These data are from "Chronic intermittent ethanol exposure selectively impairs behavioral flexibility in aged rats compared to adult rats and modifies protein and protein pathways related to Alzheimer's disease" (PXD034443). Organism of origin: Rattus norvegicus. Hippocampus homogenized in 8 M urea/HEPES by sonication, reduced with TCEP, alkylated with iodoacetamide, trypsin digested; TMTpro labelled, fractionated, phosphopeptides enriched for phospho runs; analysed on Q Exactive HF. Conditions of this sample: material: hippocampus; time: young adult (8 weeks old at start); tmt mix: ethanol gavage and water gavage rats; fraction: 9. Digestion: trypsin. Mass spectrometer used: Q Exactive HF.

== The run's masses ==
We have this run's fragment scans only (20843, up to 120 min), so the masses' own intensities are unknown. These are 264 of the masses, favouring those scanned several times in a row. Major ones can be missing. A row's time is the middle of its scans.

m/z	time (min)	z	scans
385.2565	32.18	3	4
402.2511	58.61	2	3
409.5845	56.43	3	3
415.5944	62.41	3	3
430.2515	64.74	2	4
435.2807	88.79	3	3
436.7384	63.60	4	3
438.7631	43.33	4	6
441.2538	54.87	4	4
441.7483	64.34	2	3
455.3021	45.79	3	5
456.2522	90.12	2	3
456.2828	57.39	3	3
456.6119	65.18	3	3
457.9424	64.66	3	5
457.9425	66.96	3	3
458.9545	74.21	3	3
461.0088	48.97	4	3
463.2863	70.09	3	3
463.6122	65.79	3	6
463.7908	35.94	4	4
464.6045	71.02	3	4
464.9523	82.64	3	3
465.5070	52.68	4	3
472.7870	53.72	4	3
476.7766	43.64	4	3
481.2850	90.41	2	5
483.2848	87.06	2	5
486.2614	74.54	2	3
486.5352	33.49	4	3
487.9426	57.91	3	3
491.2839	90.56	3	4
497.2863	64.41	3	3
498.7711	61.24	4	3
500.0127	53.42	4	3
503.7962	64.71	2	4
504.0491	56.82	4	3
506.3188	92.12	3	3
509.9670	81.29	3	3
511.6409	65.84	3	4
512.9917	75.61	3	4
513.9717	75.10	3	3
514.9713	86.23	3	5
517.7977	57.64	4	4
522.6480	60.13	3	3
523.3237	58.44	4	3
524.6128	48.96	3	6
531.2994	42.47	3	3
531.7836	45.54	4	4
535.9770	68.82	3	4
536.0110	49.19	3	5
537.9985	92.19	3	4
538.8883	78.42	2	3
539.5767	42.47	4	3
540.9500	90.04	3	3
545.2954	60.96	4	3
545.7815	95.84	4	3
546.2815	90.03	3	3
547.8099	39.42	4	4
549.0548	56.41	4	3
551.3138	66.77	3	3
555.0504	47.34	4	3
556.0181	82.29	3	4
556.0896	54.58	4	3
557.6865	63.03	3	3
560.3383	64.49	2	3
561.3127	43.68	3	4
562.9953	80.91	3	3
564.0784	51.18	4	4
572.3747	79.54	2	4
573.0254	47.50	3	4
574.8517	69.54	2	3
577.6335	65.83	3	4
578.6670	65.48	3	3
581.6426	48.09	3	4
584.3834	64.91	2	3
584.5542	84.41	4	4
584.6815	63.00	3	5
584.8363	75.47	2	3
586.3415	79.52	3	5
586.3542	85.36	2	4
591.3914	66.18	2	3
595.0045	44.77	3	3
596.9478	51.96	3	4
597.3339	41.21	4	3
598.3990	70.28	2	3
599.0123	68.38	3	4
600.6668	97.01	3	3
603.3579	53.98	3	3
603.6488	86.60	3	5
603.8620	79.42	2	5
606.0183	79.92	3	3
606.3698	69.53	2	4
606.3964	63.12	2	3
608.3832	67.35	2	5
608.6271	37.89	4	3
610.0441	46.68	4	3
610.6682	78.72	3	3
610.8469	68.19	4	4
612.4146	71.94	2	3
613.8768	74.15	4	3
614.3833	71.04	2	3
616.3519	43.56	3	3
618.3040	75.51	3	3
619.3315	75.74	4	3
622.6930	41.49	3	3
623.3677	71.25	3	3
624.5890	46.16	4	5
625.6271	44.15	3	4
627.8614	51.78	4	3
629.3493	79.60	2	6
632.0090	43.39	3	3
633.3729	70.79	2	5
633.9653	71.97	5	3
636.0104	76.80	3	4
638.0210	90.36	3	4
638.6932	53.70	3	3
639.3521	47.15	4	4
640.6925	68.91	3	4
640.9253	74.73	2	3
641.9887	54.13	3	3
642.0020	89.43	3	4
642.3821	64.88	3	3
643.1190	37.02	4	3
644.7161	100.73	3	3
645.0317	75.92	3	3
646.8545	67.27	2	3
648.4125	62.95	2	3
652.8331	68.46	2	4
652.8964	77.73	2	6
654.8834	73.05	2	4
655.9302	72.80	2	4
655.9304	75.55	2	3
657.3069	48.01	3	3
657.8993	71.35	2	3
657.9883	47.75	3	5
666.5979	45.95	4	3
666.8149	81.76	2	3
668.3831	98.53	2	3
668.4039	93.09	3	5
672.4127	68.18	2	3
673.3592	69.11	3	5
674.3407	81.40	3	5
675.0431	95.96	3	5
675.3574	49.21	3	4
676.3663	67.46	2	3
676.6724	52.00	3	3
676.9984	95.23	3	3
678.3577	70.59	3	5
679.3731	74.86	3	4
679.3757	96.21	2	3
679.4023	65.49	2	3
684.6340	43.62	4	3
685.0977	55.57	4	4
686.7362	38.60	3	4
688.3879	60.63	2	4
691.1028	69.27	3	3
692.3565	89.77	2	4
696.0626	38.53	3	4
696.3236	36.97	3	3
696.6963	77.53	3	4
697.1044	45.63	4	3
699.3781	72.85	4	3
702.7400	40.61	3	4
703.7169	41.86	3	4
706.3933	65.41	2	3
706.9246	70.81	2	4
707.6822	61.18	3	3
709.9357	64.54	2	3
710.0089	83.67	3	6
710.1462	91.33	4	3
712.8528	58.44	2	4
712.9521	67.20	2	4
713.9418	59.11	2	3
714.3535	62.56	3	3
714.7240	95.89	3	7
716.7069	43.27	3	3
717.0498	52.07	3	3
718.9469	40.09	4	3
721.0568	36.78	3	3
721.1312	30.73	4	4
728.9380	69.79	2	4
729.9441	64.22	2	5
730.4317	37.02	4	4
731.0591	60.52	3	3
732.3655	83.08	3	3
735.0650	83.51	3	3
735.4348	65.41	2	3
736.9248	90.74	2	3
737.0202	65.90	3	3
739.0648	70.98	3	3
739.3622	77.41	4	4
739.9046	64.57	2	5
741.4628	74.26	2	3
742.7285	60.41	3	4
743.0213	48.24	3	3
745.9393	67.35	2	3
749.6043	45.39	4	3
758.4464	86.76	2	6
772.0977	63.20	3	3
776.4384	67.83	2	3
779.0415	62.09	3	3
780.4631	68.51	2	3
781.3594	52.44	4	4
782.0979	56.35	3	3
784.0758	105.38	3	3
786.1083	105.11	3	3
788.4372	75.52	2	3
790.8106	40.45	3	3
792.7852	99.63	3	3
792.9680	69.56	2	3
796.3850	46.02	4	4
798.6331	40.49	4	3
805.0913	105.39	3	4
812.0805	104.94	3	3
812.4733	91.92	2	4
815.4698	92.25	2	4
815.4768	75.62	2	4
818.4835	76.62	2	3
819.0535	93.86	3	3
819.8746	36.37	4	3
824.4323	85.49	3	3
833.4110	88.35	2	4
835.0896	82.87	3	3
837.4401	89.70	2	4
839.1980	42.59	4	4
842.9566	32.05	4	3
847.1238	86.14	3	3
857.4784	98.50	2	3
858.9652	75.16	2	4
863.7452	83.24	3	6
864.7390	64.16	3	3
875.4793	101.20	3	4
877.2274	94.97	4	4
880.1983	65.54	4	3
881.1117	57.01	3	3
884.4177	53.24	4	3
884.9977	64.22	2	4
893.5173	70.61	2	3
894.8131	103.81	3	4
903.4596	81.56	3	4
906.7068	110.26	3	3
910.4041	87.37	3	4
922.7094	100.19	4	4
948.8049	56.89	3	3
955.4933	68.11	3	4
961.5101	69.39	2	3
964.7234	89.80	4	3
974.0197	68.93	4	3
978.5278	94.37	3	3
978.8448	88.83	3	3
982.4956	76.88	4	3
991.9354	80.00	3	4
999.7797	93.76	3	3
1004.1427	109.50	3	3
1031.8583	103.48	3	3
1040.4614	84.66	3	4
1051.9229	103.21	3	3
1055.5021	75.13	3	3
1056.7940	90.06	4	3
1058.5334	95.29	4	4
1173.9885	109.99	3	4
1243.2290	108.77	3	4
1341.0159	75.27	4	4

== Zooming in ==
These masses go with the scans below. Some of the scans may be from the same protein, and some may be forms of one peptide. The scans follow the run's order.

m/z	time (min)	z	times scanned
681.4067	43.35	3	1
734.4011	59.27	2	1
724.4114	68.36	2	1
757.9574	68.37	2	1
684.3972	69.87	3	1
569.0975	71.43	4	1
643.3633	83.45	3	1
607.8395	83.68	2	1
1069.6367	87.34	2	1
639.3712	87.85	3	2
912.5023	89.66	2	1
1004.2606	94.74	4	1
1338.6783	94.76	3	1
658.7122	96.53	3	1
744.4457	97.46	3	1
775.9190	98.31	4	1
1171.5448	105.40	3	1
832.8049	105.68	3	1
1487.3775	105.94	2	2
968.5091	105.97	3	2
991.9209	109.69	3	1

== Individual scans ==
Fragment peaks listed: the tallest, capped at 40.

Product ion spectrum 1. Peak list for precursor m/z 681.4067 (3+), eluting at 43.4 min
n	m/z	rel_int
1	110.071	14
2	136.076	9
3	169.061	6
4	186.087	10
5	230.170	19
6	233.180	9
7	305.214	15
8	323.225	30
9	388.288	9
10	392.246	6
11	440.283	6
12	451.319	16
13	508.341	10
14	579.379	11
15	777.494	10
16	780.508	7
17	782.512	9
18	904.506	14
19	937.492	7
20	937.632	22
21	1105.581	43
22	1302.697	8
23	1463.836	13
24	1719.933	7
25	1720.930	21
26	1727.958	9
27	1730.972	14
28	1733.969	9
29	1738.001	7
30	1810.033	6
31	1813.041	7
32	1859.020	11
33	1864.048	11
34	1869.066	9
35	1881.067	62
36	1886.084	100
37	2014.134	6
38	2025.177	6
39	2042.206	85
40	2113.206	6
Annotation: 451.32 y1 +K[TMTpro]; 579.38 y2 +Q; 937.49 y5 +NED; 1105.58 y7 +PA; 392.25 b1 +[TMTpro]-S; 937.63 b3 +LK[TMTpro]; 1463.84 b8; 2042.21 prec; 305.21 intact tag
Putative peptide: [TMTpro]-SLK[TMTpro]PANEDQK[TMTpro]
ID confidence: 99%
Other candidates: none

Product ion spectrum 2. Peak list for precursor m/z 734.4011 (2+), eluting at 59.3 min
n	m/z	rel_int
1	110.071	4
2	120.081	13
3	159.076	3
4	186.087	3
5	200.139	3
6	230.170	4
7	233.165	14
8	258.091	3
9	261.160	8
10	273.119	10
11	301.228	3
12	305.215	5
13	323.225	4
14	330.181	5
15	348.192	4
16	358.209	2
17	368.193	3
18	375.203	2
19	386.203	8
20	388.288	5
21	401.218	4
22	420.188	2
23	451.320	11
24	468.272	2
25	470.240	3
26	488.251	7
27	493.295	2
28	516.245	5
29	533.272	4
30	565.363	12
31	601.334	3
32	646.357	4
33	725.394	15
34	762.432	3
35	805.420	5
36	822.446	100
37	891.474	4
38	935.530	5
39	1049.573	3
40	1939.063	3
Annotation: 451.32 y1 +K[TMTpro]; 565.36 y2 +N; 725.39 y3 +C[Carbamidomethyl]; 822.45 y4 +P; 935.53 y5 +L; 468.27 y5++; 1049.57 y6 +N; 261.16 b2 +FI; 348.19 b3 +S; 533.27 b5 +AN; 646.36 b6 +L; 805.42 y4-NH3; 330.18 b3-H2O; 401.22 b4-H2O; 516.25 b5-NH3; 233.17 a2; 159.08 int(SA); 186.09 int(AN); 258.09 int(PC[Carbamidomethyl]); 273.12 int(SAN); 386.20 int(ISAN); 120.08 immonium F; 305.22 intact tag
Putative peptide: FISANLPC[Carbamidomethyl]NK[TMTpro]
ID confidence: 99%
Other candidates: none

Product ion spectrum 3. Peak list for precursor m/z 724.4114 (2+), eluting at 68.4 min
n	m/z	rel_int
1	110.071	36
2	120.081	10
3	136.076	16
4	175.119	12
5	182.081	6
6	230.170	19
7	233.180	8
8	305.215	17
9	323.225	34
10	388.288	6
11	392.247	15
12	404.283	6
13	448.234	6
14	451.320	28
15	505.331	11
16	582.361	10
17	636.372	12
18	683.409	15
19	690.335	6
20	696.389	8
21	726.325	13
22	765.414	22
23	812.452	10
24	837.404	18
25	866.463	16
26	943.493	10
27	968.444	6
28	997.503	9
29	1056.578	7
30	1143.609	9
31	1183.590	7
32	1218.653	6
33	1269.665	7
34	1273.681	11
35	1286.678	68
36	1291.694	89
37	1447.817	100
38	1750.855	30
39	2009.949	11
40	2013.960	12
Annotation: 451.32 y1 +K[TMTpro]; 582.36 y2 +M; 683.41 y3 +T; 812.45 y4 +E; 943.49 y5 +M; 1056.58 y6 +L; 392.25 b1 +[TMTpro]-S; 505.33 b2 +L; 636.37 b3 +M; 765.41 b4 +E; 866.46 b5 +T; 997.50 b6 +M; 1447.82 prec; 305.22 intact tag
Putative peptide: [TMTpro]-SLMETMK[TMTpro]
ID confidence: 99%
Other candidates: none

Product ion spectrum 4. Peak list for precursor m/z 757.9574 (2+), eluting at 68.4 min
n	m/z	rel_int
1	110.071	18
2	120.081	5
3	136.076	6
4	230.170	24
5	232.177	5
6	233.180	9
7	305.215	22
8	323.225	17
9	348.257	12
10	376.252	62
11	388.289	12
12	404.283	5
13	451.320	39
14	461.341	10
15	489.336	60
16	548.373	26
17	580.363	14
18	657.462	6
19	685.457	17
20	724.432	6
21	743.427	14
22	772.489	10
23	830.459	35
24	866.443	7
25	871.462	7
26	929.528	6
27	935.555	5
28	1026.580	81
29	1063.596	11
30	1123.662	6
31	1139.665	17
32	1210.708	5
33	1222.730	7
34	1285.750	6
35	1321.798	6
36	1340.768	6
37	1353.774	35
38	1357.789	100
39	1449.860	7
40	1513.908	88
Annotation: 451.32 y1 +K[TMTpro]; 580.36 y2 +E; 743.43 y3 +Y; 830.46 y4 +S; 929.53 y5 +V; 1026.58 y6 +P; 1139.67 y7 +L; 376.25 b1 +[TMTpro]-A; 489.34 b2 +L; 685.46 b4 +PV; 772.49 b5 +S; 935.56 b6 +Y; 348.26 a1; 461.34 a2; 657.46 a4; 136.08 immonium Y; 305.22 intact tag
Putative peptide: [TMTpro]-ALPVSYEK[TMTpro]
ID confidence: 99%
Other candidates: none

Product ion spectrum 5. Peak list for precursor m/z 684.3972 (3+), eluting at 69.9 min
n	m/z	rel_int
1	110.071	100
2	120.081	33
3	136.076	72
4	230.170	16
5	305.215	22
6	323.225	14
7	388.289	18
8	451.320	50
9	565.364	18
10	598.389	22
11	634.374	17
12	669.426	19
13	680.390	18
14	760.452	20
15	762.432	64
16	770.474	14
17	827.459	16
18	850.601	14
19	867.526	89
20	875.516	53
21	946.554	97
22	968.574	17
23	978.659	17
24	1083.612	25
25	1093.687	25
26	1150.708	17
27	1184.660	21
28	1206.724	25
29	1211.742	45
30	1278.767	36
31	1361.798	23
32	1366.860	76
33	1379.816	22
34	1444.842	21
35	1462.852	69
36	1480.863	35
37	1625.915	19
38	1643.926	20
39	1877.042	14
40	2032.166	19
Annotation: 451.32 y1 +K[TMTpro]; 598.39 y2 +F; 669.43 y3 +A; 770.47 y4 +T; 867.53 y5 +P; 968.57 y6 +T; 634.37 b3 +[TMTpro]-LSE; 762.43 b4 +Q; 875.52 b5 +L; 946.55 b6 +A; 1083.61 b7 +H; 1184.66 b8 +T; 110.07 immonium H; 120.08 immonium F; 305.22 intact tag
Putative peptide: [TMTpro]-LSEQLAHTPTAFK[TMTpro]
ID confidence: 99%
Other candidates: none

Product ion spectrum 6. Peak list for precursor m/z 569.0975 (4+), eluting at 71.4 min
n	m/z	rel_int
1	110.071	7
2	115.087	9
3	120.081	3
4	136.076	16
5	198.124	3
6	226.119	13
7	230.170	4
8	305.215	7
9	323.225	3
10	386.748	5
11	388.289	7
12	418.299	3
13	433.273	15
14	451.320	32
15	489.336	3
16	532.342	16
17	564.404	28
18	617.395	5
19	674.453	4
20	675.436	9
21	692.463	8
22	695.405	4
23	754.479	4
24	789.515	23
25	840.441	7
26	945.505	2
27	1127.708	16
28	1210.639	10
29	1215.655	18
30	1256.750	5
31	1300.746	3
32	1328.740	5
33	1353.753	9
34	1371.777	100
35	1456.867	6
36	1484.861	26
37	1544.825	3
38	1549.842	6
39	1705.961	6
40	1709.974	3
Annotation: 451.32 y1 +K[TMTpro]; 564.40 y2 +L; 692.46 y3 +Q; 789.52 y4 +P; 433.27 b1 +[TMTpro]-Q; 532.34 b2 +V; 695.41 b3 +Y; 1127.71 b4 +K[TMTpro]; 1256.75 b5 +E; 1371.78 b6 +D; 1484.86 b7 +L; 1709.97 b9 +PQ; 674.45 y3-H2O; 675.44 y3-NH3; 386.75 y4-NH3++; 1456.87 a7; 198.12 int(PQ-CO); 226.12 int(PQ); 840.44 int(YK[TMTpro]ED); 136.08 immonium Y; 305.22 intact tag
Putative peptide: [TMTpro]-QVYK[TMTpro]EDLPQLK[TMTpro]
ID confidence: 99%
Other candidates: none

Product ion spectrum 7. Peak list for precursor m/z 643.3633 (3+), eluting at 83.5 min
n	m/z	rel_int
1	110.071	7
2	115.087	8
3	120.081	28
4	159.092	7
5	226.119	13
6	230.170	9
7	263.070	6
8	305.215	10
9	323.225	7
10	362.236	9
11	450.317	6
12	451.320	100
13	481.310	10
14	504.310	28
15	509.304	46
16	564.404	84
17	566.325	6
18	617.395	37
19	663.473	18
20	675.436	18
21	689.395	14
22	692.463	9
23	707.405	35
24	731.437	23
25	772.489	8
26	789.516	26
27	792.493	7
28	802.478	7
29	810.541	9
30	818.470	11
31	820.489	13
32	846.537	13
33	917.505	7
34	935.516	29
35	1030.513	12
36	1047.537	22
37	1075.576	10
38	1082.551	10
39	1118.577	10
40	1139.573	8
Annotation: 451.32 y1 +K[TMTpro]; 564.40 y2 +L; 692.46 y3 +Q; 789.52 y4 +P; 846.54 y5 +G; 362.24 b1 +[TMTpro]-G; 509.30 b2 +F; 707.41 b4 +PT; 820.49 b5 +I; 935.52 b6 +D; 1082.55 b7 +M[Oxidation]; 1139.57 b8 +G; 675.44 y3-NH3; 772.49 y4-NH3; 689.40 b4-H2O; 802.48 b5-H2O; 917.51 b6-H2O; 1075.58 b8-CH4SO; 481.31 a2; 792.49 a5; 226.12 int(PQ); 263.07 int(DM[Oxidation]); 120.08 immonium F; 305.22 intact tag
Putative peptide: [TMTpro]-GFPTIDM[Oxidation]GPQLK[TMTpro]
ID confidence: 99%
Other candidates: none

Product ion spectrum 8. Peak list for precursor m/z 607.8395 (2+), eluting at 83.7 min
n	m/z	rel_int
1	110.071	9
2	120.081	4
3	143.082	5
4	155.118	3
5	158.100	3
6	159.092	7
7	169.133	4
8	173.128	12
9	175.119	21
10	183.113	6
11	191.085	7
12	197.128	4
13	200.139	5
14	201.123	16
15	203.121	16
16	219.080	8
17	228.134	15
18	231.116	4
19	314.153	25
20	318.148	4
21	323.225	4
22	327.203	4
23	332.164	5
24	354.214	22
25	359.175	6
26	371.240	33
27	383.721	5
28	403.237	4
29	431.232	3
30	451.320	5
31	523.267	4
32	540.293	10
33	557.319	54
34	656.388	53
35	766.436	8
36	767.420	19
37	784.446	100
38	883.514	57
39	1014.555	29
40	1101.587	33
Annotation: 175.12 y1 +R; 371.24 y3 +PV; 557.32 y4 +W; 656.39 y5 +V; 784.45 y6 +Q; 883.51 y7 +V; 1014.56 y8 +M; 1101.59 y9 +S; 201.12 b2 +LS; 332.16 b3 +M; 431.23 b4 +V; 354.21 y3-NH3; 540.29 y4-NH3; 767.42 y6-NH3; 183.11 b2-H2O; 314.15 b3-H2O; 173.13 a2; 403.24 a4; 169.13 int(PV-CO); 191.09 int(SM-CO); 197.13 int(PV); 200.14 int(VQ-CO); 203.12 int(MV-CO); 219.08 int(SM); 228.13 int(VQ); 231.12 int(MV); 318.15 int(SMV); 327.20 int(VQV); 359.18 int(MVQ); 159.09 immonium W
Putative peptide: LSMVQVWPVR
ID confidence: 99%
Other candidates: none

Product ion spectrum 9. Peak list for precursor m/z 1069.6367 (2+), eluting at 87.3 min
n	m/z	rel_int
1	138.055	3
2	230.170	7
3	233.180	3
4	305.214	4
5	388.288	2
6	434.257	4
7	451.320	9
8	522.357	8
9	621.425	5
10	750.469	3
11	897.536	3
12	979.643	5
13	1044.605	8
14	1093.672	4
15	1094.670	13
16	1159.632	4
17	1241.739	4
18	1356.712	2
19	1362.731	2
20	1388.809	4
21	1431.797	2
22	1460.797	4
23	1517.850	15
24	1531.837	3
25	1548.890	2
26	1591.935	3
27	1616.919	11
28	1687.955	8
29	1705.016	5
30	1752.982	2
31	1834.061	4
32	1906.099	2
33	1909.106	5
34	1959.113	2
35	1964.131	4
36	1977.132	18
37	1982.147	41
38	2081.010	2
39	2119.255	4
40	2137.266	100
Annotation: 451.32 y1 +K[TMTpro]; 522.36 y2 +A; 621.43 y3 +V; 750.47 y4 +E; 897.54 y5 +F; 1044.61 y6 +F; 1159.63 y7 +D; 1591.94 y8 +K[TMTpro]; 1705.02 y9 +I; 434.26 b1 +[TMTpro]-E; 979.64 b3 +IK[TMTpro]; 1094.67 b4 +D; 1241.74 b5 +F; 1388.81 b6 +F; 1517.85 b7 +E; 1616.92 b8 +V; 1687.96 b9 +A; 305.21 intact tag
Putative peptide: [TMTpro]-EIK[TMTpro]DFFEVAK[TMTpro]
ID confidence: 99%
Other candidates: none

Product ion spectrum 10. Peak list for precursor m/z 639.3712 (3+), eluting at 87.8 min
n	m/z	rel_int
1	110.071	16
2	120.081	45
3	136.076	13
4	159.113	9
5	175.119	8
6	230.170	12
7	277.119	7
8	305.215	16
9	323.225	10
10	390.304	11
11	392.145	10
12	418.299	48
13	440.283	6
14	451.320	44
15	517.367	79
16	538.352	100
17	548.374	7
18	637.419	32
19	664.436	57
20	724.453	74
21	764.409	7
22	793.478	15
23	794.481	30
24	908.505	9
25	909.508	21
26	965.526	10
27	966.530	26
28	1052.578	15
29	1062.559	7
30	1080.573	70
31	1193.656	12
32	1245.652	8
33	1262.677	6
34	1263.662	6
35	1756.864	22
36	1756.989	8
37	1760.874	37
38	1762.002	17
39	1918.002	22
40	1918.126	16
Annotation: 451.32 y1 +K[TMTpro]; 538.35 y2 +S; 637.42 y3 +V; 724.45 y4 +S; 418.30 b1 +[TMTpro]-I; 517.37 b2 +V; 664.44 b3 +F; 793.48 b4 +E; 908.51 b5 +D; 965.53 b6 +G; 390.30 a1; 277.12 int(FE); 392.15 int(FED); 120.08 immonium F; 305.22 intact tag
Putative peptide: [TMTpro]-IVFEDGNISVSK[TMTpro]
ID confidence: 99%
Other candidates: none

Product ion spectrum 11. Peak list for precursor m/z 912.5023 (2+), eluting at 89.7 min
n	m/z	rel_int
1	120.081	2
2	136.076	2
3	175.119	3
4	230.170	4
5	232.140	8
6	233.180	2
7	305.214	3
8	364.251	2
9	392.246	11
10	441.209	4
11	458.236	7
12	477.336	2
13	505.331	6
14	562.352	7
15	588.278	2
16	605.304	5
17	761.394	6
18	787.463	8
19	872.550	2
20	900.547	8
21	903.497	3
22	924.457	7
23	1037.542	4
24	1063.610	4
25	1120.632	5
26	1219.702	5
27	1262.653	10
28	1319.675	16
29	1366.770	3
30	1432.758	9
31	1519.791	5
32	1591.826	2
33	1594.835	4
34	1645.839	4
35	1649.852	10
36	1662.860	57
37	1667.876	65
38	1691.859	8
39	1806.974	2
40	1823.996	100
Annotation: 175.12 y1 +R; 232.14 y2 +G; 458.24 y4 +PE; 605.30 y5 +F; 761.39 y7 +GV; 924.46 y8 +Y; 1037.54 y9 +L; 1262.65 y11 +PQ; 1319.68 y12 +G; 1432.76 y13 +L; 392.25 b1 +[TMTpro]-S; 505.33 b2 +L; 562.35 b3 +G; 787.46 b5 +PQ; 900.55 b6 +L; 1063.61 b7 +Y; 1120.63 b8 +G; 1219.70 b9 +V; 1366.77 b10 +F; 441.21 y4-NH3; 588.28 y5-NH3; 364.25 a1; 477.34 a2; 872.55 a6; 903.50 prec-H2O++; 1824.00 prec; 120.08 immonium F; 136.08 immonium Y; 305.21 intact tag
Putative peptide: [TMTpro]-SLGPQLYGVFPEGR
ID confidence: 99%
Other candidates: none

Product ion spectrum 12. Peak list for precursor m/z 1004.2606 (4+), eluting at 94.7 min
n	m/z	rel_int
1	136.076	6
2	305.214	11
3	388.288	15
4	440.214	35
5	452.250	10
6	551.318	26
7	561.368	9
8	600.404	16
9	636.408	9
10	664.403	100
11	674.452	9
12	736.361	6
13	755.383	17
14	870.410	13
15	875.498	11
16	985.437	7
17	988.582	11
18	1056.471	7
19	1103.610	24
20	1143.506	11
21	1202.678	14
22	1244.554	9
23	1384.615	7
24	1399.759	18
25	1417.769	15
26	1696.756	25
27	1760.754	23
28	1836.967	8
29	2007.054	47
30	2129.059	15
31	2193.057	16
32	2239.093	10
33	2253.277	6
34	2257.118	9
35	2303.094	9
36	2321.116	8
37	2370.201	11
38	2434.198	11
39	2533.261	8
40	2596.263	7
Annotation: 755.38 y6; 870.41 y7 +D; 985.44 y8 +D; 1056.47 y9 +A; 1143.51 y10 +S; 1244.55 y11 +T; 1760.75 y16; 2193.06 y17 +K[TMTpro]; 2321.12 y18 +Q; 2434.20 y19 +L; 452.25 b1 +[TMTpro]-M[Oxidation]; 551.32 b2 +V; 664.40 b3 +I; 875.50 b6 +PGG; 988.58 b7 +I; 1103.61 b8 +D; 1202.68 b9 +V; 1417.77 b11 +NT; 1384.62 y13-CH4SO; 1696.76 y16-CH4SO; 2129.06 y17-CH4SO; 2257.12 y18-CH4SO; 2303.09 y18-H2O; 2370.20 y19-CH4SO; 2533.26 y20-CH4SO; 600.40 b3-CH4SO; 1399.76 b11-H2O; 636.41 a3; 440.21 int(PGGID); 561.37 int(QK[TMTpro]); 674.45 int(LQK[TMTpro]); 136.08 immonium Y; 305.21 intact tag
Putative peptide: [TMTpro]-M[Oxidation]VIPGGIDVNTYLQK[TMTpro]PSQGM[Oxidation]TSADDFFQGTR
ID confidence: 99%
Other candidates: none

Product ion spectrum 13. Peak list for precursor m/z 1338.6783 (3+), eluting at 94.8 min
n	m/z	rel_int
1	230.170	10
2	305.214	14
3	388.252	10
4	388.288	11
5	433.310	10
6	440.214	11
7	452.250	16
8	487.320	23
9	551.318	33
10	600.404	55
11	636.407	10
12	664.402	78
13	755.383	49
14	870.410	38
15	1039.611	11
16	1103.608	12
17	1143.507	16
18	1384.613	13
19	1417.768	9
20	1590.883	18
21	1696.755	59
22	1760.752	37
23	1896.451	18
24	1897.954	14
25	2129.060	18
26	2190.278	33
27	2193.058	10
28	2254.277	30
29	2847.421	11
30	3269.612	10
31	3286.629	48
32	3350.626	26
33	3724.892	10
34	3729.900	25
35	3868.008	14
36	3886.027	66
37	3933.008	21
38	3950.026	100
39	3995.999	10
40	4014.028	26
Same neutral mass as scan 12, at another charge and at about the same time. Shared peaks include that scan's b3, b8, b11, y6, y7, y10, y16 and y17.
Annotation: 755.38 y6; 870.41 y7 +D; 1143.51 y10 +SAD; 1760.75 y16; 2193.06 y17 +K[TMTpro]; 3350.63 y28; 452.25 b1 +[TMTpro]-M[Oxidation]; 551.32 b2 +V; 664.40 b3 +I; 1103.61 b8; 1417.77 b11 +VNT; 2254.28 b15; 1384.61 y13-CH4SO; 1696.76 y16-CH4SO; 2129.06 y17-CH4SO; 2847.42 y23-CH4SO; 3286.63 y28-CH4SO; 487.32 b2-CH4SO; 600.40 b3-CH4SO; 1039.61 b8-CH4SO; 2190.28 b15-CH4SO; 636.41 a3; 4014.03 prec; 440.21 int(PGGID); 305.21 intact tag
Putative peptide: [TMTpro]-M[Oxidation]VIPGGIDVNTYLQK[TMTpro]PSQGM[Oxidation]TSADDFFQGTR
ID confidence: 90%
Other candidates: none

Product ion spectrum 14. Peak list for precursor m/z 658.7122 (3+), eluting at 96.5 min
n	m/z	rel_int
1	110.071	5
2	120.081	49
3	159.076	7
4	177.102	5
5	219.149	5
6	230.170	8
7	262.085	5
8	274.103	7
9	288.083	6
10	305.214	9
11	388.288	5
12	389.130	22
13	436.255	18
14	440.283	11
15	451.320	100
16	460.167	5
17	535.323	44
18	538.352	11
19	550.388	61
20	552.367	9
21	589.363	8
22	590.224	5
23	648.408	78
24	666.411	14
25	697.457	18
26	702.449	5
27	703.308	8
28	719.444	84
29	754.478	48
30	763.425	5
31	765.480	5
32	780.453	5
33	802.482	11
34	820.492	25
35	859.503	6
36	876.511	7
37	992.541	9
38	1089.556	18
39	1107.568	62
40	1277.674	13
Annotation: 451.32 y1 +K[TMTpro]; 550.39 y2 +V; 697.46 y3 +F; 754.48 y4 +G; 436.26 b1 +[TMTpro]-M; 535.32 b2 +V; 648.41 b3 +L; 719.44 b4 +A; 820.49 b5 +T; 992.54 b7 +GD; 1107.57 b8 +D; 1277.67 b10 +LG; 802.48 b5-H2O; 859.50 b6-H2O; 1089.56 b8-H2O; 159.08 int(TG); 274.10 int(TGD); 288.08 int(GDD); 389.13 int(TGDD); 120.08 immonium F; 305.21 intact tag
Putative peptide: [TMTpro]-MVLATGDDLGFVK[TMTpro]
ID confidence: 99%
Other candidates: none

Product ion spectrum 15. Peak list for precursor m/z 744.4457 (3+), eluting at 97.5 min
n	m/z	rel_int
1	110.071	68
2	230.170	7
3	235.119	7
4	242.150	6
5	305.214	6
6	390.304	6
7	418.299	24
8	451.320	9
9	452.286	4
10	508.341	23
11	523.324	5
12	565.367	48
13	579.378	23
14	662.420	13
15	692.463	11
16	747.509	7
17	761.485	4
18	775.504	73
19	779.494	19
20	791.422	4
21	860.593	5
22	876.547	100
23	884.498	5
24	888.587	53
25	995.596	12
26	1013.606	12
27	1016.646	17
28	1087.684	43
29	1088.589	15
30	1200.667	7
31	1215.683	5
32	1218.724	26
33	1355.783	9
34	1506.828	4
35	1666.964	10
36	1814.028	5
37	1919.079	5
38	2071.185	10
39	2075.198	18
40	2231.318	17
Annotation: 451.32 y1 +K[TMTpro]; 508.34 y2 +G; 579.38 y3 +A; 692.46 y4 +L; 779.49 y5 +S; 876.55 y6 +P; 1013.61 y7 +H; 1215.68 y9 +AM; 1666.96 y13; 1814.03 y14 +F; 418.30 b1 +[TMTpro]-L; 565.37 b2 +F; 662.42 b3 +P; 775.50 b4 +L; 888.59 b5 +I; 1016.65 b6 +Q; 1087.68 b7 +A; 1218.72 b8 +M; 1355.78 b9 +H; 761.49 y5-H2O; 995.60 y7-H2O; 390.30 a1; 747.51 a4; 860.59 a5; 2231.32 prec; 235.12 int(HP); 242.15 int(IQ); 452.29 int(PLIQ); 523.32 int(PLIQA); 110.07 immonium H; 305.21 intact tag
Putative peptide: [TMTpro]-LFPLIQAMHPSLAGK[TMTpro]
ID confidence: 99%
Other candidates: none

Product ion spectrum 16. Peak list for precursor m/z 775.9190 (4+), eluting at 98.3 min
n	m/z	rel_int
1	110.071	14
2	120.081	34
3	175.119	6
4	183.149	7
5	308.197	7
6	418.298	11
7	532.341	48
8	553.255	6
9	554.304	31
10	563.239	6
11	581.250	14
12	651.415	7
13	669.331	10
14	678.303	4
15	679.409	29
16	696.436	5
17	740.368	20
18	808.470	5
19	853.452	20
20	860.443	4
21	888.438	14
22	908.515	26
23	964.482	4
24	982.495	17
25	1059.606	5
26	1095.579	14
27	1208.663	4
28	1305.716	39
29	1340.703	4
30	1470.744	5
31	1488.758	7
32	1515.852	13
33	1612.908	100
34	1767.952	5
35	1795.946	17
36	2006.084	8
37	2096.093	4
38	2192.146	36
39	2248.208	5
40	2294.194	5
Annotation: 175.12 y1 +R; 554.30 y4 +HIE; 669.33 y5 +D; 740.37 y6 +A; 853.45 y7 +L; 982.50 y8 +E; 1095.58 y9 +L; 1208.66 y10 +I; 1305.72 y11 +P; 1515.85 y13 +PI; 1612.91 y14 +P; 2096.09 y19; 2294.19 y21 +TP; 418.30 b1 +[TMTpro]-L; 532.34 b2 +N; 679.41 b3 +F; 908.52 b5 +QT; 1488.76 b11; 1795.95 b14 +PPI; 2006.08 b16 +PI; 2248.21 b18 +LE; 964.48 y8-H2O; 1470.74 b11-H2O; 651.42 a3; 1767.95 a14; 308.20 int(PPI); 581.25 int(PGMASH); 110.07 immonium H; 120.08 immonium F
Putative peptide: [TMTpro]-LNFQTPGMASHPPIPILELADHIER
ID confidence: 99%
Other candidates: none

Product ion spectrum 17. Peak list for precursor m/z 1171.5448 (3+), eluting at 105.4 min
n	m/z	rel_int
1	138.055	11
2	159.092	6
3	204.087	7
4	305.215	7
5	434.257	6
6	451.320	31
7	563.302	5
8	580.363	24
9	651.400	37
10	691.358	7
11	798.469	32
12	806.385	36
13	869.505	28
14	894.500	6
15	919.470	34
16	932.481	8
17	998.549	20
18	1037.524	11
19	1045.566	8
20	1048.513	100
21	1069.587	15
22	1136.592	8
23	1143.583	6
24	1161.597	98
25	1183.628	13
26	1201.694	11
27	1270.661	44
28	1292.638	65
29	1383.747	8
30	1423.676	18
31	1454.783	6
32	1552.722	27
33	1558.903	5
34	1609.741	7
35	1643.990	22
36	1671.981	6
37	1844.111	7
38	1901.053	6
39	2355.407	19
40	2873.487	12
Annotation: 451.32 y1 +K[TMTpro]; 580.36 y2 +E; 651.40 y3 +A; 798.47 y4 +F; 869.51 y5 +A; 998.55 y6 +E; 1069.59 y7 +A; 1183.63 y8 +N; 1270.66 y9 +S; 1383.75 y10 +I; 1454.78 y11 +A; 434.26 b1 +[TMTpro]-E; 563.30 b2 +E; 691.36 b3 +Q; 806.39 b4 +D; 919.47 b5 +I; 1048.51 b6 +E; 1161.60 b7 +I; 1292.64 b8 +M; 1423.68 b9 +M; 1552.72 b10 +E; 1609.74 b11 +G; 1143.58 b7-H2O; 305.22 intact tag
Putative peptide: [TMTpro]-EEQDIEIMMEGC[Carbamidomethyl]EC[Carbamidomethyl]AISNAEAFAEK[TMTpro]
ID confidence: 99%
Other candidates: none

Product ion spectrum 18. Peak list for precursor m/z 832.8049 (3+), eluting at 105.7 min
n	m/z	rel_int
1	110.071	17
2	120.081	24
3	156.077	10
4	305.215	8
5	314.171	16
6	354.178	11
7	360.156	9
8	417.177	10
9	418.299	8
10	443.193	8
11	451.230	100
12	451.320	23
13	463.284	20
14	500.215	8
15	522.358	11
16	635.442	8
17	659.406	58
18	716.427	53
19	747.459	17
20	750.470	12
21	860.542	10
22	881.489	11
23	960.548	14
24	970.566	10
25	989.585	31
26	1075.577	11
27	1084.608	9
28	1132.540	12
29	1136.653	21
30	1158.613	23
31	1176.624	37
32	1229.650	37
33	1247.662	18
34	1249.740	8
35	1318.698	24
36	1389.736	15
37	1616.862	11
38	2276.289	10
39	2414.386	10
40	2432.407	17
Annotation: 451.32 y1 +K[TMTpro]; 522.36 y2 +A; 635.44 y3 +L; 750.47 y4 +D; 418.30 b1 +[TMTpro]-L; 747.46 b4 +LSE; 860.54 b5 +I; 989.59 b6 +E; 1136.65 b7 +F; 1249.74 b8 +L; 970.57 y6-CH4SO; 1084.61 y7-CH4SO; 110.07 immonium H; 120.08 immonium F; 305.22 intact tag
Putative peptide: [TMTpro]-LLSEIEFLVNHM[Oxidation]DLAK[TMTpro]
ID confidence: 99%
Other candidates: none

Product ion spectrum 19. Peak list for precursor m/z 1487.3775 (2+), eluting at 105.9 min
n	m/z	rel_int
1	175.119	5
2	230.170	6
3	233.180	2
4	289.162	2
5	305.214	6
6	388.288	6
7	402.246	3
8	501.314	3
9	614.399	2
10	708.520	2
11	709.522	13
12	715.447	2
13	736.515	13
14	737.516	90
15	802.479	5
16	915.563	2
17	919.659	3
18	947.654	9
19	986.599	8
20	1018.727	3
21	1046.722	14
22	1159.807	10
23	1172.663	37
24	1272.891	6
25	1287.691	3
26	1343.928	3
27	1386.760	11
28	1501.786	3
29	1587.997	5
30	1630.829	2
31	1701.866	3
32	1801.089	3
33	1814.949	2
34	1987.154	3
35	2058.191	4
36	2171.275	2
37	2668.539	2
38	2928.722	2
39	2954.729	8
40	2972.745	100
Annotation: 175.12 y1 +R; 289.16 y2 +N; 402.25 y3 +L; 501.31 y4 +V; 614.40 y5 +L; 715.45 y6 +T; 802.48 y7 +S; 915.56 y8 +L; 986.60 y9 +A; 1172.66 y11 +GE; 1287.69 y12 +D; 1386.76 y13 +V; 1501.79 y14 +D; 1630.83 y15 +E; 1701.87 y16 +A; 1814.95 y17 +I; 737.52 b1 +[TMTpro]-K[TMTpro]; 947.65 b3 +PL; 1046.72 b4 +V; 1159.81 b5 +I; 1272.89 b6 +I; 1343.93 b7 +A; 1588.00 b9 +ED; 709.52 a1; 919.66 a3; 1018.73 a4; 305.21 intact tag
Putative peptide: [TMTpro]-K[TMTpro]PLVIIAEDVDGEALSTLVLNR
ID confidence: 99%
Other candidates: none

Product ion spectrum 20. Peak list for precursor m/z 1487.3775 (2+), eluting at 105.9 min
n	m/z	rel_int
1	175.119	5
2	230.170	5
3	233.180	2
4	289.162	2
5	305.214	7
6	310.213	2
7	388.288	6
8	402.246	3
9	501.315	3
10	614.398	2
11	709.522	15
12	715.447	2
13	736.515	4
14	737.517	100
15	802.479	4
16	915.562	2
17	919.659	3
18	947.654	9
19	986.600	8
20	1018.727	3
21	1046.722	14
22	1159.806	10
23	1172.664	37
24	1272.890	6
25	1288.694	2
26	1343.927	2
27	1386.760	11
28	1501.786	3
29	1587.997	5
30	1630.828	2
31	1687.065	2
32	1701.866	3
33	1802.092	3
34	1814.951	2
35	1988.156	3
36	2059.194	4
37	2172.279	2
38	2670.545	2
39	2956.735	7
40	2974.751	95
The same precursor as scan 19 and at about the same time. Recurring here: scan 19's y8, y9, y11, y13, y14, y15, y16 and y17.
Annotation: 175.12 y1 +R; 289.16 y2 +N; 402.25 y3 +L; 501.32 y4 +V; 614.40 y5 +L; 715.45 y6 +T; 802.48 y7 +S; 915.56 y8 +L; 986.60 y9 +A; 1172.66 y11 +GE; 1386.76 y13 +VD; 1501.79 y14 +D; 1630.83 y15 +E; 1701.87 y16 +A; 1814.95 y17 +I; 737.52 b1 +[TMTpro]-K[TMTpro]; 947.65 b3 +PL; 1046.72 b4 +V; 1159.81 b5 +I; 1272.89 b6 +I; 1343.93 b7 +A; 1588.00 b9 +ED; 1687.07 b10 +V; 1802.09 b11 +D; 1988.16 b13 +GE; 2059.19 b14 +A; 2172.28 b15 +L; 709.52 a1; 919.66 a3; 1018.73 a4; 310.21 int(PLV); 305.21 intact tag
Putative peptide: [TMTpro]-K[TMTpro]PLVIIAEDVDGEALSTLVLNR
ID confidence: 99%
Other candidates: none

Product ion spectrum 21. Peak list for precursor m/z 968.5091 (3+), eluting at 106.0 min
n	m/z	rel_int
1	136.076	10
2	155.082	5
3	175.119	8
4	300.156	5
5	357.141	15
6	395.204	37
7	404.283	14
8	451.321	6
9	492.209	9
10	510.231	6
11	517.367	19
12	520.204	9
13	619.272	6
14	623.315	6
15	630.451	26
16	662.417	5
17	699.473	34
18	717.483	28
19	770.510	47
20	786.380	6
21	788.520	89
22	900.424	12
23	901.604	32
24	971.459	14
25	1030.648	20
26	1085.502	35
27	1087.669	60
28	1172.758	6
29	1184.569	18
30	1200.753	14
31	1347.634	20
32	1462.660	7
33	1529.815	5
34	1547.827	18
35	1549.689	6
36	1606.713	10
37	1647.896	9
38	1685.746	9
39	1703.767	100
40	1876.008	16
Annotation: 175.12 y1 +R; 395.20 y3 +GY; 510.23 y4 +D; 623.32 y5 +I; 786.38 y6 +Y; 900.42 y7 +N; 971.46 y8 +A; 1085.50 y9 +N; 1184.57 y10 +V; 1347.63 y11 +Y; 1462.66 y12 +D; 1549.69 y13 +S; 1606.71 y14 +G; 1703.77 y15 +P; 404.28 b1 +[TMTpro]-V; 517.37 b2 +L; 630.45 b3 +L; 717.48 b4 +S; 788.52 b5 +A; 901.60 b6 +I; 1030.65 b7 +E; 1087.67 b8 +G; 1200.75 b9 +I; 1685.75 y15-H2O; 699.47 b4-H2O; 770.51 b5-H2O; 1172.76 a9; 155.08 int(PG); 300.16 int(IEG); 357.14 int(PGSD); 492.21 int(DYVN); 520.20 int(PGSDY); 619.27 int(PGSDYV); 136.08 immonium Y
Putative peptide: [TMTpro]-VLLSAIEGIPGSDYVNANYIDGYR
ID confidence: 99%
Other candidates: none

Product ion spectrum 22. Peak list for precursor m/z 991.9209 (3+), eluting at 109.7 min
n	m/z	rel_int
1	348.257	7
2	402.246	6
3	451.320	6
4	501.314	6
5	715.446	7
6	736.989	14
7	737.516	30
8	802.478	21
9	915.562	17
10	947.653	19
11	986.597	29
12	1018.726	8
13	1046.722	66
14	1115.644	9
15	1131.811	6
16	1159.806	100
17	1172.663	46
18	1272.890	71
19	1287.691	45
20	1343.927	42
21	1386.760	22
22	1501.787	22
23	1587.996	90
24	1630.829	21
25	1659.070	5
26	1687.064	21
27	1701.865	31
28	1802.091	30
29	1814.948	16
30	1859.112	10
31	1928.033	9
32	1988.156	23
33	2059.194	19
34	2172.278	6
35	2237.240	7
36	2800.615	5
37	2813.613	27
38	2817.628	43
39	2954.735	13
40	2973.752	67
The same neutral mass as scan 19, at another charge, but 4 min later. Shared peaks include that scan's y9, y11, y12, y13, y14, y15, y16 and y17.
Annotation: 402.25 y3 +LNR; 501.31 y4 +V; 715.45 y6 +TL; 802.48 y7 +S; 915.56 y8 +L; 986.60 y9 +A; 1115.64 y10 +E; 1172.66 y11 +G; 1287.69 y12 +D; 1386.76 y13 +V; 1501.79 y14 +D; 1630.83 y15 +E; 1701.87 y16 +A; 1814.95 y17 +I; 1928.03 y18 +I; 2237.24 y21 +PLV; 737.52 b1 +[TMTpro]-K[TMTpro]; 947.65 b3 +PL; 1046.72 b4 +V; 1159.81 b5 +I; 1272.89 b6 +I; 1343.93 b7 +A; 736.99 b8++ +E; 1588.00 b9 +D; 1687.06 b10 +V; 1802.09 b11 +D; 1859.11 b12 +G; 1988.16 b13 +E; 2059.19 b14 +A; 2172.28 b15 +L; 1018.73 a4; 1131.81 a5; 1659.07 a10; 2973.75 prec
Putative peptide: [TMTpro]-K[TMTpro]PLVIIAEDVDGEALSTLVLNR
ID confidence: 99%
Other candidates: none

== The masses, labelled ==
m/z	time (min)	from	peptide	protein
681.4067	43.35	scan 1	[TMTpro]-SLK[TMTpro]PANEDQK[TMTpro]	Hspd1
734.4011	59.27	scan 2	FISANLPC[Carbamidomethyl]NK[TMTpro]	Ptprd
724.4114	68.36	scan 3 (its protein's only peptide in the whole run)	[TMTpro]-SLMETMK[TMTpro]	Protein kinase domain-containing protein (A0ABK0LRM0) (rests on one peptide)
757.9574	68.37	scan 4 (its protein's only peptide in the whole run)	[TMTpro]-ALPVSYEK[TMTpro]	C9 (rests on one peptide)
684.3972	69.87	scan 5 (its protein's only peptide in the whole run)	[TMTpro]-LSEQLAHTPTAFK[TMTpro]	Pi4kb (rests on one peptide)
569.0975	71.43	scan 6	[TMTpro]-QVYK[TMTpro]EDLPQLK[TMTpro]	Eml5
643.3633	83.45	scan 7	[TMTpro]-GFPTIDM[Oxidation]GPQLK[TMTpro]	Ptprd
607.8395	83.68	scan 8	LSMVQVWPVR	Atp6v1a
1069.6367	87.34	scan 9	[TMTpro]-EIK[TMTpro]DFFEVAK[TMTpro]	Exoc1
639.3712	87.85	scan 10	[TMTpro]-IVFEDGNISVSK[TMTpro]	Crmp1
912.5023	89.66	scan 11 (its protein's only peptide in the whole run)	[TMTpro]-SLGPQLYGVFPEGR	Chkb (rests on one peptide)
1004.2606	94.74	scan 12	[TMTpro]-M[Oxidation]VIPGGIDVNTYLQK[TMTpro]PSQGM[Oxidation]TSADDFFQGTR	Crmp1
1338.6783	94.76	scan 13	[TMTpro]-M[Oxidation]VIPGGIDVNTYLQK[TMTpro]PSQGM[Oxidation]TSADDFFQGTR	Crmp1
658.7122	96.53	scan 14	[TMTpro]-MVLATGDDLGFVK[TMTpro]	Eml5
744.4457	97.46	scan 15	[TMTpro]-LFPLIQAMHPSLAGK[TMTpro]	Pabpc1
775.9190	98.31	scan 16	[TMTpro]-LNFQTPGMASHPPIPILELADHIER	Ptprd
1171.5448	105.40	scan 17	[TMTpro]-EEQDIEIMMEGC[Carbamidomethyl]EC[Carbamidomethyl]AISNAEAFAEK[TMTpro]	Exoc1
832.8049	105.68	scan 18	[TMTpro]-LLSEIEFLVNHM[Oxidation]DLAK[TMTpro]	Exoc1
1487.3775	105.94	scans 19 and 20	[TMTpro]-K[TMTpro]PLVIIAEDVDGEALSTLVLNR	Hspd1
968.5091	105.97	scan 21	[TMTpro]-VLLSAIEGIPGSDYVNANYIDGYR	Ptprd
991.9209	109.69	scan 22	[TMTpro]-K[TMTpro]PLVIIAEDVDGEALSTLVLNR	Hspd1

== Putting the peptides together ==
- Scans 1, 19, 20 and 22: 2 peptides of 60 kDa heat shock protein, mitochondrial (Hspd1, P63039). These scans cover residues 269-290 and 453-462 of its 573 residues.
- Scans 2, 7, 16 and 21: 4 peptides of protein-tyrosine-phosphatase (Ptprd, A0A8I6AEM0). These scans cover residues 131-142, 1335-1359, 1408-1431 and 1672-1681 of its 1923 residues.
- Scans 6 and 14: 2 peptides of Echinoderm microtubule-associated protein-like 5 (Eml5, Q6ED65). These scans cover residues 644-654 and 1206-1218 of its 1977 residues.
- Scans 9, 17 and 18: 3 peptides of Exocyst complex component 1 (Exoc1, A0A8I5ZLJ5). These scans cover residues 174-198, 276-291 and 446-455 of its 919 residues.
- Scans 10, 12 and 13: 2 peptides of Dihydropyrimidinase-related protein 1 (Crmp1, Q62950). These scans cover residues 64-94 and 452-463 of its 572 residues.